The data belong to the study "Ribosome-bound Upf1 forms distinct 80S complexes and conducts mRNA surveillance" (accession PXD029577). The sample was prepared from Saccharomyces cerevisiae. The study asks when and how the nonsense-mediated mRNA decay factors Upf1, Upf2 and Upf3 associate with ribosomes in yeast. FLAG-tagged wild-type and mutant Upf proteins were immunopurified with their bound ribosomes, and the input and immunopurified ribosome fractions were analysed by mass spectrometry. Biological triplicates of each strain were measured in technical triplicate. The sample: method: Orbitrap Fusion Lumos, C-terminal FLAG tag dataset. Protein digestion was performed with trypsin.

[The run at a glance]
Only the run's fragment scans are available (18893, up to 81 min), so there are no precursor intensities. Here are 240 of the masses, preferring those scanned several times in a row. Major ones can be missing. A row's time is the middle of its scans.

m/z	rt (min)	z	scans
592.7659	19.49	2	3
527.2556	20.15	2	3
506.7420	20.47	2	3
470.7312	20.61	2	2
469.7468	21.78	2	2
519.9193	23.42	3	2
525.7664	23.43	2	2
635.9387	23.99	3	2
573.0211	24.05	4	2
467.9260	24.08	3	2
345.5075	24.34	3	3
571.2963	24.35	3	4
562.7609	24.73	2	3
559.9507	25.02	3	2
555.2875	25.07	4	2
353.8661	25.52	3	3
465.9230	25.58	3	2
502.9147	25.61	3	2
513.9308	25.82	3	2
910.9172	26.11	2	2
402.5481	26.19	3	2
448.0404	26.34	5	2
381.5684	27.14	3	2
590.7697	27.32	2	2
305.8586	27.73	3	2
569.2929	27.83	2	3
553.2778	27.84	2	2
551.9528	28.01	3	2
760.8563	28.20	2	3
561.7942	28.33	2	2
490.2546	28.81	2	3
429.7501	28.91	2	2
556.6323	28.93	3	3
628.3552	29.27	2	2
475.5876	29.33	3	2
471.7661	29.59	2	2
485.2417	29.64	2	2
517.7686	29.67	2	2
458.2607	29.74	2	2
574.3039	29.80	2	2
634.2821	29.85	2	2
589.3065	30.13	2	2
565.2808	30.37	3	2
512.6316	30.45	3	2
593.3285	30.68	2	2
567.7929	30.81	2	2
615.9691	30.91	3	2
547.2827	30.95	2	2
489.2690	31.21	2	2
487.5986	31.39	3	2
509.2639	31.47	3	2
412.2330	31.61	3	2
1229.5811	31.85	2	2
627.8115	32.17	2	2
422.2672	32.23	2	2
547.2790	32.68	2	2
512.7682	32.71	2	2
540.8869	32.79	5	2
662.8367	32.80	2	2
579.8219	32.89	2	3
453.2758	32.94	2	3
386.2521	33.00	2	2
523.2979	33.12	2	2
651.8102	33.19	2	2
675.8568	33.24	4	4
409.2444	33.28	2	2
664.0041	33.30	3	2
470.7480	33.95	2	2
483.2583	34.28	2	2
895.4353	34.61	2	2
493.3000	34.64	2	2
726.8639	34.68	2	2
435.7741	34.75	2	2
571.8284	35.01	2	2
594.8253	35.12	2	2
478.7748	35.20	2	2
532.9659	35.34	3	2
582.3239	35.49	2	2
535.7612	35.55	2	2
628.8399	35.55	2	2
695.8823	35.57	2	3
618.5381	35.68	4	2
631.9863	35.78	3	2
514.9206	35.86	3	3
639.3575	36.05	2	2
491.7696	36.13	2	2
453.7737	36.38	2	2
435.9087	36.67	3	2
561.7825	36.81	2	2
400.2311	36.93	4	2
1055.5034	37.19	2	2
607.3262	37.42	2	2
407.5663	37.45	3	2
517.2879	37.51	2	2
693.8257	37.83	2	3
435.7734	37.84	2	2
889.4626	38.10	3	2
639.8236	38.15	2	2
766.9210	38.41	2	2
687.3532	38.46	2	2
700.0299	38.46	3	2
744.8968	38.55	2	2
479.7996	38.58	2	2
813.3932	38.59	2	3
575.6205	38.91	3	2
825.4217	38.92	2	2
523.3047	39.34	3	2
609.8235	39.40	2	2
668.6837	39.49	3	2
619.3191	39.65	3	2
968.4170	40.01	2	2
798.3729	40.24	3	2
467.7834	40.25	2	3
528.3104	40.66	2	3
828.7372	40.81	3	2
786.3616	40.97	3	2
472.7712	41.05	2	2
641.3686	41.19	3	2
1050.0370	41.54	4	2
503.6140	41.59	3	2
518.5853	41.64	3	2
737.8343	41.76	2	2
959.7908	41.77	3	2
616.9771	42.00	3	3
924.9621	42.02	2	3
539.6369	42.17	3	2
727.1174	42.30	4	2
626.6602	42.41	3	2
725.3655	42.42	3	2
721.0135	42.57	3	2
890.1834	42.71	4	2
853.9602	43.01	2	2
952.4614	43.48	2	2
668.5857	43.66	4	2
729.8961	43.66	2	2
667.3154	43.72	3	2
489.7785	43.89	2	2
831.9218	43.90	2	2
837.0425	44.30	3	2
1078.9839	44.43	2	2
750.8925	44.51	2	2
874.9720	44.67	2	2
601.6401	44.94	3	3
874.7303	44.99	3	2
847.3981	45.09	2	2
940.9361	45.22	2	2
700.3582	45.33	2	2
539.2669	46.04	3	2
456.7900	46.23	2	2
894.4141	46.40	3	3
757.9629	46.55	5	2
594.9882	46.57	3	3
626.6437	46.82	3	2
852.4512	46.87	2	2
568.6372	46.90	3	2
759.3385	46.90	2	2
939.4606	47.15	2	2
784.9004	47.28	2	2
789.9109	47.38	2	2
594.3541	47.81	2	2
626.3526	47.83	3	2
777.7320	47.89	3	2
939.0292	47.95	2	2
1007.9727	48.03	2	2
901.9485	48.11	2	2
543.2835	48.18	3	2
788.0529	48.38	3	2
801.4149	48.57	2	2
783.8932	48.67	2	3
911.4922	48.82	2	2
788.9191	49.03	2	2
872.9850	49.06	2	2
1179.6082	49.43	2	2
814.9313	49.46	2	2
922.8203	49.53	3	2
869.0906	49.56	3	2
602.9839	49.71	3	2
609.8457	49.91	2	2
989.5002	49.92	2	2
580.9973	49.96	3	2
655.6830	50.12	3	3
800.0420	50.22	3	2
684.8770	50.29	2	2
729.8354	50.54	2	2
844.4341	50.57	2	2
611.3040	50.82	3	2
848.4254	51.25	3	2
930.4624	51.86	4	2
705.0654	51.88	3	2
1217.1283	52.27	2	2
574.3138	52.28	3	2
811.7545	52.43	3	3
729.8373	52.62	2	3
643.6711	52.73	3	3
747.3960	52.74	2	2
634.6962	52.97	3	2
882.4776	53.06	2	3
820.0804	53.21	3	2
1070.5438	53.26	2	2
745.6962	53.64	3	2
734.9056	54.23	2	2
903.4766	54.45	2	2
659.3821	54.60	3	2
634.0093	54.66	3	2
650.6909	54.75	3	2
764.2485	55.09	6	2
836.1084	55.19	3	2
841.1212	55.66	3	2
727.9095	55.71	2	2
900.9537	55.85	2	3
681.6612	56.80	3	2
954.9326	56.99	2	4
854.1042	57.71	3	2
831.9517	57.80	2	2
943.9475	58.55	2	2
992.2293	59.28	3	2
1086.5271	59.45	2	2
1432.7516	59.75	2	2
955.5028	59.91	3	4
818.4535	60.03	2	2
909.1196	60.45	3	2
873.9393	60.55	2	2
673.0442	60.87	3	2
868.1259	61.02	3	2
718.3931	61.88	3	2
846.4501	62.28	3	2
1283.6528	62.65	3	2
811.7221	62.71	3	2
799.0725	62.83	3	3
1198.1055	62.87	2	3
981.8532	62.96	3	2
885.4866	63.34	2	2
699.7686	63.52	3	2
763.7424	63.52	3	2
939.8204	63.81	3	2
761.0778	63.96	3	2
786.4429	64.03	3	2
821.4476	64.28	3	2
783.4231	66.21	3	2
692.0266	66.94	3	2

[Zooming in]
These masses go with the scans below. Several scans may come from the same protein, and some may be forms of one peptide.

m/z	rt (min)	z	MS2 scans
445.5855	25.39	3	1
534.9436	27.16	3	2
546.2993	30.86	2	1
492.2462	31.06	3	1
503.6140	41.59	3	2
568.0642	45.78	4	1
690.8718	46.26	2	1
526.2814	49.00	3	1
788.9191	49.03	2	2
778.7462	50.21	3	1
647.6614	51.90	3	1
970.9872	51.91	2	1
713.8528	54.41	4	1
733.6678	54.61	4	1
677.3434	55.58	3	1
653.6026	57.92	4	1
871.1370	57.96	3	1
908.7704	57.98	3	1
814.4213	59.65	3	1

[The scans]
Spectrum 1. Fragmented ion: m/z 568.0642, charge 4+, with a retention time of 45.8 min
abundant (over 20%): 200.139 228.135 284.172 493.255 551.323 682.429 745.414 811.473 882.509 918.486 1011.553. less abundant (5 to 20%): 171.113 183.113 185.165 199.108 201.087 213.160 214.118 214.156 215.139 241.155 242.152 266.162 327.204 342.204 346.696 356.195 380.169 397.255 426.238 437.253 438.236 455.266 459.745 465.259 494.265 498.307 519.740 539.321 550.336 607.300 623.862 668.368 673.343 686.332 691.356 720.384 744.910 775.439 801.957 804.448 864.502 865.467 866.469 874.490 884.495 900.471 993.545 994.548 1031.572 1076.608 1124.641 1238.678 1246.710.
Proposed peptides:
- NIAGHNIPTLNLEAELATLHK (prob. 99%)
Ions assigned:
171.11,int PT-CO
199.11,int PT
200.14,a2
201.09,int EA
215.14,int TL
228.14,b2
242.15,int IAG
266.16,y2-H2O
284.17,y2
356.20,b4
380.17,int AGHN
397.26,y3
426.24,int NIPT
459.75,b9^2
465.26,a5
493.26,b5
498.31,y4
539.32,int PTLNL
607.30,b6
668.37,int PTLNLE
682.43,y6
720.38,b7
775.44,y14^2
811.47,y7
864.50,y8-H2O
882.51,y8
900.47,b9-H2O
918.49,b9
993.55,b19^2
1011.55,y9
1031.57,b10
1124.64,y10
1238.68,y11

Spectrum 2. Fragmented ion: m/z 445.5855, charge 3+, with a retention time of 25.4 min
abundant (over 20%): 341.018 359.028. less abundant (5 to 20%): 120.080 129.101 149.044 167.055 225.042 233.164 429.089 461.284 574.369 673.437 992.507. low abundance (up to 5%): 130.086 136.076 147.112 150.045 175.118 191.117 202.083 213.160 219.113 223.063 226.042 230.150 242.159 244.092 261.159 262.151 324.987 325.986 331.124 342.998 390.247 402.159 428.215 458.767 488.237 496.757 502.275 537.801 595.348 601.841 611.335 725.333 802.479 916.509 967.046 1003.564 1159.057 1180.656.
Proposed peptides:
- IFASNEVIAKSR (prob. 99%)
Ions assigned:
120.08,immonium F
175.12,y1
233.16,a2
261.16,b2
262.15,y2
331.12,int SNE
390.25,y3
402.16,int ASNE
458.77,y8^2
461.28,y4
502.28,y9^2
537.80,y10^2
574.37,y5
611.34,y11^2
673.44,y6
802.48,y7
916.51,y8
1003.56,y9

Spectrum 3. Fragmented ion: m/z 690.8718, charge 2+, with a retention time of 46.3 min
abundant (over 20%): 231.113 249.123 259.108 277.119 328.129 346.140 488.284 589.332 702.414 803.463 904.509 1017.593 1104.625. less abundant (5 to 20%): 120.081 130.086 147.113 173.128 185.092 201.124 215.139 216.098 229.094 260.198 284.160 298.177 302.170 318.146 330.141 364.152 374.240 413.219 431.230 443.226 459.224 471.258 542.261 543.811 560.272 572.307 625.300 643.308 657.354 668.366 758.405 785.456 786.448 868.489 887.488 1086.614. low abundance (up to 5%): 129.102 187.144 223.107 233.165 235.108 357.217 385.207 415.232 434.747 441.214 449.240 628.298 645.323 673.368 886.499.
Proposed peptides:
- EFSLTTLTNNIK (prob. 99%)
Ions assigned:
120.08,immonium F
129.10,y1-H2O
130.09,y1-NH3
147.11,y1
173.13,int SL-CO
187.14,int LT-CO
201.12,int SL
215.14,int LT
216.10,int TN
229.09,int NN
235.11,int FS
249.12,a2
259.11,b2-H2O
260.20,y2
277.12,b2
284.16,int SLT-H2O
302.17,int SLT
330.14,int TNN
346.14,b3-H2O
357.22,y3-NH3
364.15,b3
374.24,y3
443.23,int LTNN
449.24,int FSLT
459.22,b4-H2O
471.26,y4-NH3
488.28,y4
543.81,y10-H2O^2
560.27,b5-H2O
572.31,y5-NH3
589.33,y5
702.41,y6
785.46,y7-H2O
803.46,y7
886.50,y8-H2O
887.49,y8-NH3
904.51,y8
1017.59,y9
1086.61,y10-H2O
1104.63,y10

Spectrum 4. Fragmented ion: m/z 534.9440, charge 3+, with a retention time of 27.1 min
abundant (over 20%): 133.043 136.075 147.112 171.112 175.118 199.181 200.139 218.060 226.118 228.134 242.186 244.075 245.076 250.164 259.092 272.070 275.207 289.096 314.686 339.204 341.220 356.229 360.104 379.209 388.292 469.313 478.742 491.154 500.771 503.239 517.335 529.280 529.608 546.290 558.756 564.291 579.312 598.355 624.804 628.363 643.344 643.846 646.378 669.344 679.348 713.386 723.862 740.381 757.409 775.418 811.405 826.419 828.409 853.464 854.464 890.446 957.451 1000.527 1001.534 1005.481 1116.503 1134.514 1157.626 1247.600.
Proposed peptides:
- KNLLEDDEEELKK (prob. 99%)
Ions assigned:
147.11,y1
200.14,int NL-CO
226.12,b2-NH3
228.13,int NL
242.19,int LK
245.08,int ED
250.16,y4-H2O^2
259.09,int EE
275.21,y2
314.69,y5-H2O^2
339.20,b3-NH3
341.22,int NLL
356.23,b3
360.10,int EDD
379.21,y6-H2O^2
388.29,y3
469.31,b4
503.24,y8^2
517.34,y4
558.76,y9-H2O^2
598.36,b5
628.36,y5-H2O
646.38,y5
713.39,b6
757.41,y6-H2O
775.42,y6
828.41,b7
890.45,y7
957.45,b8
1005.48,y8
1116.50,y9-H2O
1134.51,y9
1247.60,y10

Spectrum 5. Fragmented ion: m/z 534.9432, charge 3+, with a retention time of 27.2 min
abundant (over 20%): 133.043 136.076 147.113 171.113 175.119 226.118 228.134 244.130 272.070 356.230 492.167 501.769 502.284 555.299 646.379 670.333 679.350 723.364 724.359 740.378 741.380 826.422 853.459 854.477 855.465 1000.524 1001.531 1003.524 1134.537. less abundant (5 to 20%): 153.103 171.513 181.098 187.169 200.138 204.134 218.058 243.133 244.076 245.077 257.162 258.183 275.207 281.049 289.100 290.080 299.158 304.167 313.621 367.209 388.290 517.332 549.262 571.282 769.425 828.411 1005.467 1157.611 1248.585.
The same precursor as scan 4 and at about the same time. The peaks in common include scan 4's b7, y1, y2, y3, y4, y5, y8 and y9.
Proposed peptides:
- KNLLEDDEEELKK (prob. 99%)
Ions assigned:
147.11,y1
226.12,b2-NH3
258.18,y2-NH3
275.21,y2
356.23,b3
388.29,y3
517.33,y4
646.38,y5
828.41,b7
1005.47,y8
1134.54,y9

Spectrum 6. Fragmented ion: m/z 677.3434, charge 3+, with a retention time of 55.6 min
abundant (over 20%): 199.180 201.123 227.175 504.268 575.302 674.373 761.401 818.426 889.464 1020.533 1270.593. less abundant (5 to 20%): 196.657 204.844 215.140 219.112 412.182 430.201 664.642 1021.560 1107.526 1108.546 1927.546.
Proposed peptides:
- LIAFESVYSMAGSVADIEK (prob. 99%)
Ions assigned:
199.18,a2
219.11,int AF
227.18,b2
504.27,y4
575.30,y5
674.37,y6
761.40,y7
818.43,y8
889.46,y9
1107.53,y11
1270.59,y12

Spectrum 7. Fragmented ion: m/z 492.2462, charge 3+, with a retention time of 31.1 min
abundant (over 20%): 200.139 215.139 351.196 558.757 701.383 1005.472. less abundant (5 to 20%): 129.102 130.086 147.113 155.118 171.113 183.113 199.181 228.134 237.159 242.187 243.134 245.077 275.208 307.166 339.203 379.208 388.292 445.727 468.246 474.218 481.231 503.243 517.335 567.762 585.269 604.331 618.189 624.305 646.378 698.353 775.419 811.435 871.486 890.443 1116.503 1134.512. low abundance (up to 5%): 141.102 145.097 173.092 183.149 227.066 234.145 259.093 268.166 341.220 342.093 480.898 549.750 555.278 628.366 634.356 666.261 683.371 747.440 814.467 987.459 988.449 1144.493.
Compared with scan 5, the neutral mass is about 128.09 Da lighter. The peaks in common include that scan's y1, y2, y3, y4, y5, y8 and y9. Moved by the same mass: that scan's b3 to 228.13 (b2 here).
Proposed peptides:
- NLLEDDEEELKK (prob. 99%)
Ions assigned:
129.10,y1-H2O
130.09,y1-NH3
147.11,y1
200.14,a2
215.14,int LE-CO
227.07,int ED-H2O
228.13,b2
242.19,int LK
243.13,int LE
245.08,int ED
259.09,int EE
275.21,y2
341.22,b3
379.21,y6-H2O^2
388.29,y3
445.73,y7^2
503.24,y8^2
517.34,y4
558.76,y9-H2O^2
567.76,y9^2
624.31,y10^2
628.37,y5-H2O
646.38,y5
775.42,y6
890.44,y7
987.46,y8-H2O
988.45,y8-NH3
1005.47,y8
1116.50,y9-H2O
1134.51,y9

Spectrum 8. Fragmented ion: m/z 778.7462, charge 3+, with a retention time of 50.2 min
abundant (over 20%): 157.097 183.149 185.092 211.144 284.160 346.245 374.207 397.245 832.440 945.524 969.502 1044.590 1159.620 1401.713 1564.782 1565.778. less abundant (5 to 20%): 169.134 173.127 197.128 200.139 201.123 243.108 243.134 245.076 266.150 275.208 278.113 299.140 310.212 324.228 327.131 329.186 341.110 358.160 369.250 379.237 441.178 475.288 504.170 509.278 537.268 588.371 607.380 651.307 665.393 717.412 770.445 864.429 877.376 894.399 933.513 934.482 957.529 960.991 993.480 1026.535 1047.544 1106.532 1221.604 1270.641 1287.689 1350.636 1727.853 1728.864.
Proposed peptides:
- SPVLPLYYNQDVLDELEAKK (prob. 99%)
Ions assigned:
157.10,a2
169.13,int PV-CO
183.15,int LP-CO
185.09,b2
197.13,int PV
200.14,int AK
211.14,int LP
243.11,int NQ
243.13,int EL
245.08,int DE
266.15,b3-H2O
275.21,y2
278.11,int YN
284.16,b3
299.14,int YY-CO
310.21,int PVL
324.23,int LPL
327.13,int YY
346.25,y3
358.16,int LDE
369.25,a4
374.21,int PLY
379.24,b4-H2O
397.25,b4
441.18,int YYN
475.29,y4
537.27,int PLYY
588.37,y5
607.38,b6
717.41,y6
770.45,b7
832.44,y7
864.43,y14^2
933.51,b8
945.52,y8
960.99,y16-NH3^2
969.50,y16^2
1044.59,y9
1047.54,b9
1159.62,y10
1270.64,y11-NH3
1287.69,y11
1401.71,y12
1564.78,y13
1565.78,y13 13C
1727.85,y14
1728.86,b15-H2O

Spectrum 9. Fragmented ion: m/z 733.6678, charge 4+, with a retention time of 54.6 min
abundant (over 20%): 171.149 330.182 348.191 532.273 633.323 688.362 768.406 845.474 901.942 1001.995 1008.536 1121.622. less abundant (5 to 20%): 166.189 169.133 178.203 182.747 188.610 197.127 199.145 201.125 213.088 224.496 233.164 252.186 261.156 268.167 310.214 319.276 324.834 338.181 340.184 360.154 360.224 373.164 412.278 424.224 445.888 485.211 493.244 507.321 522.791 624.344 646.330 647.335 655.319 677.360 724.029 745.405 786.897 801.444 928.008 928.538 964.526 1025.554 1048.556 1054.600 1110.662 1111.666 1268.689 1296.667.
Proposed peptides:
- AFHELGIPVIPNPSHIVPVLIGNADLAK (prob. 90%)
Ions assigned:
201.13,y2-NH3
424.22,b8-H2O^2
485.21,b4
655.32,b6
688.36,y7
768.41,b7
801.44,y8
928.01,y18^2
964.53,b9
1110.66,y11
1111.67,y11 13C

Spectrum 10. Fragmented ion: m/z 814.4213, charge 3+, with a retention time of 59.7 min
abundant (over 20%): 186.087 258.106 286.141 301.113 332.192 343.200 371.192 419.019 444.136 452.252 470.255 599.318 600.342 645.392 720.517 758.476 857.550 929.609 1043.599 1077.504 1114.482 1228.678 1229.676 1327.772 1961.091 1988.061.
Proposed peptides:
- EGALVFSSC(cam)YVANDAVLSLLGQK (prob. 90%)
Ions assigned:
186.09,int AN
258.11,b3
286.14,int DAV
301.11,int AND
332.19,y3
371.19,b4
452.25,b5-H2O
470.26,b5
599.32,b6-H2O
645.39,y6
758.48,y7
857.55,y8
1043.60,y10
1114.48,b10
1228.68,y12
1229.68,y12 13C
1327.77,y13

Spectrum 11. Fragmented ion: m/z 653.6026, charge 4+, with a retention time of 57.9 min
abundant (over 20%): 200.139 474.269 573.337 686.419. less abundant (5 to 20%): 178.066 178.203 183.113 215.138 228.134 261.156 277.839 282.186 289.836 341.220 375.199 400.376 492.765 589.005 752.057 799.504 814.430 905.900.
Proposed peptides:
- NLLEDDEEELKKDLQLIVVNNK (prob. 90%)
Ions assigned:
200.14,a2
228.13,b2
261.16,y2
341.22,b3
375.20,y3
474.27,y4
573.34,y5
686.42,y6
799.50,y7

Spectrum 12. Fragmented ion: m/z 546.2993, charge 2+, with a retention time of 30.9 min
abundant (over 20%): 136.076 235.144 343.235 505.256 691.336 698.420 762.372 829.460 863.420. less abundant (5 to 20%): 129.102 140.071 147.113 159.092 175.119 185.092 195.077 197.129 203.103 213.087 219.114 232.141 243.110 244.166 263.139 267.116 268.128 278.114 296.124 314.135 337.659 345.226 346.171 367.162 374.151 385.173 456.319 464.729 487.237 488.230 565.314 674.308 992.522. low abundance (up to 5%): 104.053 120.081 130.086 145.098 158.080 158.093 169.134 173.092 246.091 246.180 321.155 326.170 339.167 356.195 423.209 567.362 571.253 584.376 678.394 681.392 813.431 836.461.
Proposed peptides:
- VYMNQLPVK (prob. 99%)
Ions assigned:
104.05,immonium M
129.10,y1-H2O
130.09,y1-NH3
136.08,immonium Y
147.11,y1
235.14,a2
246.18,y2
263.14,b2
343.24,y3
356.20,int NQL
374.15,int MNQ
456.32,y4
584.38,y5
681.39,y6-NH3
698.42,y6
829.46,y7
992.52,y8
Further peaks fit a co-eluting peptide: ETTAWC(cam)IGR, charge 2, m/z 547.26; its peaks: y1 175.12, y2 232.14, y3 345.23, y4 505.26, y5 691.34, y6 762.37, y7 863.42

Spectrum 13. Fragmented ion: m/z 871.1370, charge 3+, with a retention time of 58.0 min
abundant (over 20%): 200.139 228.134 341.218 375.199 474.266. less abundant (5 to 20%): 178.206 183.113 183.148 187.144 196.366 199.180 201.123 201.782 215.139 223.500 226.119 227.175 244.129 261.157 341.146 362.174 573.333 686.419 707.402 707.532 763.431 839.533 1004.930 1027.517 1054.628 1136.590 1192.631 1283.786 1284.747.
The same neutral mass as scan 11, at another charge and at about the same time. Shared peaks include that scan's b2, b3, y2, y3, y4, y5 and y6.
Proposed peptides:
- NLLEDDEEELKKDLQLIVVNNK (prob. 90%)
Ions assigned:
199.18,int LL-CO
200.14,a2
227.18,int LL
228.13,b2
244.13,y2-NH3
261.16,y2
341.22,b3
375.20,y3
474.27,y4
573.33,y5
686.42,y6
1192.63,y20^2

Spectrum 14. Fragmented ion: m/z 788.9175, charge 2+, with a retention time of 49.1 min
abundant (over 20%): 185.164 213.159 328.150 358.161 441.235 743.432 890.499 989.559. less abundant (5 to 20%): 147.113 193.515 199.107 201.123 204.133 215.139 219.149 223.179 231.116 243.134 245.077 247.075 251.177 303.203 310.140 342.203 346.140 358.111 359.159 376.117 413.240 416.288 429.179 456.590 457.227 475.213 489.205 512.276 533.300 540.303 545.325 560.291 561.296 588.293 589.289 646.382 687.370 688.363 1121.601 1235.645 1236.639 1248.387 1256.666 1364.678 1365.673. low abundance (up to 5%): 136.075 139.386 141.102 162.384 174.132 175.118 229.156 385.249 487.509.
Proposed peptides:
- VLEDMVFPTEIVGK (prob. 99%)
Ions assigned:
147.11,y1
185.16,a2
199.11,int PT
204.13,y2
213.16,b2
215.14,int LE-CO
231.12,int MV
243.13,int LE
245.08,int ED
247.08,int DM
303.20,y3
310.14,int PTE-H2O
328.15,int PTE
342.20,b3
358.16,int LED
376.12,int EDM
416.29,y4
441.24,int PTEI
457.23,b4
489.21,int LEDM
540.30,int PTEIV
545.33,y5
646.38,y6
743.43,y7
890.50,y8
989.56,y9
1235.65,y11
1236.64,y11 13C
1364.68,y12

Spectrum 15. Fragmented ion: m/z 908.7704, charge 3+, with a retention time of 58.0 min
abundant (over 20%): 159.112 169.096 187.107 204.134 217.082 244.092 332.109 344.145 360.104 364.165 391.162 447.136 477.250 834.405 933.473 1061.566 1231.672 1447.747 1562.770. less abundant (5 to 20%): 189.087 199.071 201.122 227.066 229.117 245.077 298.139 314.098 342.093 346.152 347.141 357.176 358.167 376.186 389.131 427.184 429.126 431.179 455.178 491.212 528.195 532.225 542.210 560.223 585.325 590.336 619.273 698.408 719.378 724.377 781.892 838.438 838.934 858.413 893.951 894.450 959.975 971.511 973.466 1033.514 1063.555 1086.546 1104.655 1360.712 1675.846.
Proposed peptides:
- VSEDDLFDQLDSEGIKVDEIIC(cam)GK (prob. 99%)
Ions assigned:
159.11,a2
169.10,b2-H2O
187.11,b2
189.09,int SE-CO
199.07,int SE-H2O
201.12,int DL-CO
204.13,y2
217.08,int SE
227.07,int ED-H2O
229.12,int DL
244.09,int DQ
245.08,int ED
298.14,b3-H2O
314.10,int SED-H2O
332.11,int SED
342.09,int EDD-H2O
344.15,int DDL
346.15,y3-H2O
347.14,y3-NH3
357.18,int DQL
360.10,int EDD
364.17,y3
376.19,int DLF
389.13,int DSEG
391.16,int FDQ
431.18,b4
447.14,int SEDD
477.25,y4
491.21,int DDLF
528.20,b5-H2O
590.34,y5
719.38,y6
724.38,y13^2
781.89,y14^2
834.41,y7
838.44,y15^2
838.93,y15^2 13C
893.95,y16-NH3^2
894.45,y16-NH3^2 13C
933.47,y8
959.98,y17^2
1033.51,y18^2
1061.57,y9
1231.67,y11
1360.71,y12
1447.75,y13
1562.77,y14
1675.85,y15

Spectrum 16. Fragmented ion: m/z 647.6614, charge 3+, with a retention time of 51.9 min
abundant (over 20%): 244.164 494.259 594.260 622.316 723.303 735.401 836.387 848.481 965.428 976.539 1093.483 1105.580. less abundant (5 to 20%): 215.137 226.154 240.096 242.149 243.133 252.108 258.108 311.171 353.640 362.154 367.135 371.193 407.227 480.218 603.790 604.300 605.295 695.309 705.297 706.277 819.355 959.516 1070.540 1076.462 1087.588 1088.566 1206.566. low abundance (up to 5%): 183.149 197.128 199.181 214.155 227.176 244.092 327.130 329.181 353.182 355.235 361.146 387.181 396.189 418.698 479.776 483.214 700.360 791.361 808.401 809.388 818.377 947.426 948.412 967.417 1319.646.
Proposed peptides:
- HNDLNELEQLLQSYPK (prob. 99%)
Ions assigned:
199.18,int LL-CO
214.16,int QL-CO
215.14,int EL-CO
226.15,y2-H2O
227.18,int LL
240.10,int EQ-H2O
242.15,int QL
243.13,int EL
244.09,int NE
244.16,y2
252.11,b2
258.11,int EQ
311.17,int LQS-H2O
329.18,int LQS
353.18,int LEQ-H2O
353.64,b6-NH3^2
355.24,int QLL
362.15,b6^2
367.14,b3
371.19,int LEQ
407.23,y3
418.70,b7^2
480.22,b4
483.21,b8^2
494.26,y4
594.26,b5
603.79,b10^2
604.30,y5-H2O
605.30,y5-NH3
622.32,y5
695.31,a6
705.30,b6-H2O
706.28,b6-NH3
723.30,b6
735.40,y6
818.38,b7-H2O
819.36,b7-NH3
836.39,b7
848.48,y7
947.43,b8-H2O
959.52,y8-NH3
965.43,b8
976.54,y8
1076.46,b9-NH3
1088.57,y9-NH3
1093.48,b9
1105.58,y9
1206.57,b10
1319.65,b11

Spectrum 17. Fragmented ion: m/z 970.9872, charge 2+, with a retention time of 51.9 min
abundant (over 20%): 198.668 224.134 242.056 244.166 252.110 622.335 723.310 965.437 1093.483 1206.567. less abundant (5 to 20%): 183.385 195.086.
The same neutral mass as scan 16, at another charge and at about the same time. Recurring here: scan 16's b2, b6, b8, b9, b10 and y2.
Proposed peptides:
- HNDLNELEQLLQSYPK (prob. 90%)
Ions assigned:
244.17,y2
252.11,b2
723.31,b6
965.44,b8
1093.48,b9
1206.57,b10

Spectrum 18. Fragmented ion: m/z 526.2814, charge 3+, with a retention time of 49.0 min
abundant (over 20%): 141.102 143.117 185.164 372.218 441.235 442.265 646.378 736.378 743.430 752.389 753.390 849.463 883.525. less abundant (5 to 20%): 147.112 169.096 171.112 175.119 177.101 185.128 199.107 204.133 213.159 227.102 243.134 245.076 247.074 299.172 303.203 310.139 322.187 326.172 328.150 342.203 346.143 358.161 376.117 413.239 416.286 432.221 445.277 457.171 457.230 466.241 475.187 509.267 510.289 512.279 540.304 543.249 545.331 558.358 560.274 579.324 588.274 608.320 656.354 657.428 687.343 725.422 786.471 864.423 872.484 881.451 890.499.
Same neutral mass as scan 14, at another charge and at about the same time. Shared peaks include scan 14's y1, y2, y3, y4, y5, y6, y7 and y8.
Proposed peptides:
- VLEDMVFPTEIVGK (prob. 99%)
Ions assigned:
147.11,y1
185.16,a2
204.13,y2
213.16,b2
303.20,y3
310.14,int PTE-H2O
328.15,int PTE
342.20,b3
346.14,int DMV
358.16,int LED
372.22,y7^2
376.12,int EDM
416.29,y4
441.24,int PTEI
457.23,b4
475.19,int EDMV
540.30,int PTEIV
545.33,y5
560.27,a5
588.27,b5
646.38,y6
687.34,b6
725.42,y7-H2O
743.43,y7
872.48,y8-H2O
890.50,y8

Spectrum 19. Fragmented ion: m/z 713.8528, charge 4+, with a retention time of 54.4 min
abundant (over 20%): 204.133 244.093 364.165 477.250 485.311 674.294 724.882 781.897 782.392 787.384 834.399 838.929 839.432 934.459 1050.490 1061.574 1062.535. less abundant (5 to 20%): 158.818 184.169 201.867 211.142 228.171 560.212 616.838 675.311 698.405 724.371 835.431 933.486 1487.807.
Relative to scan 15, the neutral mass is about 128.09 Da heavier. The peaks in common include that scan's y2, y3, y4, y7, y8, y9, y13^2 and y14^2.
Proposed peptides:
- KVSEDDLFDQLDSEGIKVDEIIC(cam)GK (prob. 99%)
Ions assigned:
204.13,y2
211.14,b2-NH3
228.17,b2
244.09,int DQ
364.17,y3
477.25,y4
674.29,b6
724.37,y13^2
781.90,y14^2
782.39,y14^2 13C
787.38,b7
834.40,y7
933.49,y8
934.46,b8
1061.57,y9

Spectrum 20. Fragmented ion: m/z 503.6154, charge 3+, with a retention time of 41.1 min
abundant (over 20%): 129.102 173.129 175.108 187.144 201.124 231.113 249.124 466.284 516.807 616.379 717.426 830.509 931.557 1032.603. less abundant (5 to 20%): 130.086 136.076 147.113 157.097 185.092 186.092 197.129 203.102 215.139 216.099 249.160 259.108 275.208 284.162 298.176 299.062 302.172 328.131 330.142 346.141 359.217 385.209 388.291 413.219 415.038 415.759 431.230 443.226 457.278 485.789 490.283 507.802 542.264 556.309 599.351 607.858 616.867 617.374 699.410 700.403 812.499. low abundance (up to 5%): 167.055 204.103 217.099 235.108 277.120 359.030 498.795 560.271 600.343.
Against scan 3, this peptide measures about 128.10 Da heavier. Recurring here: scan 3's b2 and y1. Moved by the same mass: that scan's y2 to 388.29 (y3 here), y4 to 616.38 (y5 here), y5 to 717.43 (y6 here), y6 to 830.51 (y7 here), y7 to 931.56 (y8 here).
Proposed peptides:
- EFSLTTLTNNIKK (prob. 99%)
Ions assigned:
129.10,y1-H2O
130.09,y1-NH3
147.11,y1
173.13,int SL-CO
175.11,int TT-CO
185.09,int TT-H2O
187.14,int LT-CO
197.13,int LT-H2O
201.12,int SL
203.10,int TT
215.14,int LT
216.10,int TN
217.10,int FS-H2O
235.11,int FS
249.12,a2
259.11,b2-H2O
275.21,y2
277.12,b2
284.16,int SLT-H2O
302.17,int SLT
330.14,int TNN
346.14,b3-H2O
359.22,y6^2
388.29,y3
415.76,y7^2
443.23,int LTNN
457.28,y8-H2O^2
466.28,y8^2
507.80,y9-H2O^2
516.81,y9^2
560.27,b5-H2O
599.35,y5-NH3
607.86,y11-H2O^2
616.38,y5
616.87,y11^2
617.37,y11^2 13C
699.41,y6-H2O
700.40,y6-NH3
717.43,y6
812.50,y7-H2O
830.51,y7
931.56,y8
1032.60,y9

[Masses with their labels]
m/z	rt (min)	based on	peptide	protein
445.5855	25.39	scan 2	IFASNEVIAKSR	RPL20A
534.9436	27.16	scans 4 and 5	KNLLEDDEEELKK	CIC1
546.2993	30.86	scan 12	VYMNQLPVK	CIC1
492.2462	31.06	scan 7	NLLEDDEEELKK	CIC1
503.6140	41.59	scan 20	EFSLTTLTNNIKK	CIC1
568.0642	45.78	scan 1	NIAGHNIPTLNLEAELATLHK	HEM1
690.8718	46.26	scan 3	EFSLTTLTNNIK	CIC1
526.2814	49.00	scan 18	VLEDMVFPTEIVGK	RPS7B
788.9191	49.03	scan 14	VLEDMVFPTEIVGK	RPS7B
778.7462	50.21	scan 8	SPVLPLYYNQDVLDELEAKK	CIC1
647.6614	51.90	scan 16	HNDLNELEQLLQSYPK	HEM1
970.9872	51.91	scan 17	HNDLNELEQLLQSYPK	HEM1
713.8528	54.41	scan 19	KVSEDDLFDQLDSEGIKVDEIIC(cam)GK	CIC1
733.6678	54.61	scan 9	AFHELGIPVIPNPSHIVPVLIGNADLAK	HEM1
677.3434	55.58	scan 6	LIAFESVYSMAGSVADIEK	HEM1
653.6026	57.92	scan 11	NLLEDDEEELKKDLQLIVVNNK	CIC1
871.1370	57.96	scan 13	NLLEDDEEELKKDLQLIVVNNK	CIC1
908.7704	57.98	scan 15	VSEDDLFDQLDSEGIKVDEIIC(cam)GK	CIC1
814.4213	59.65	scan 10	EGALVFSSC(cam)YVANDAVLSLLGQK	HEM1

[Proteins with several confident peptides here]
- Scans 1, 6, 9, 10, 16 and 17: 5 peptides of 5-aminolevulinate synthase, mitochondrial (HEM1, P09950). These scans cover residues 152-172, 174-196, 228-243, 248-266 and 404-431 of its 548 residues.
- Scans 3, 4, 5, 7, 8, 11, 12, 13, 15, 19 and 20: 9 peptides of Proteasome-interacting protein CIC1 (CIC1, P38779). These scans cover residues 64-86, 134-158, 216-237 and 286-305 of its 376 residues.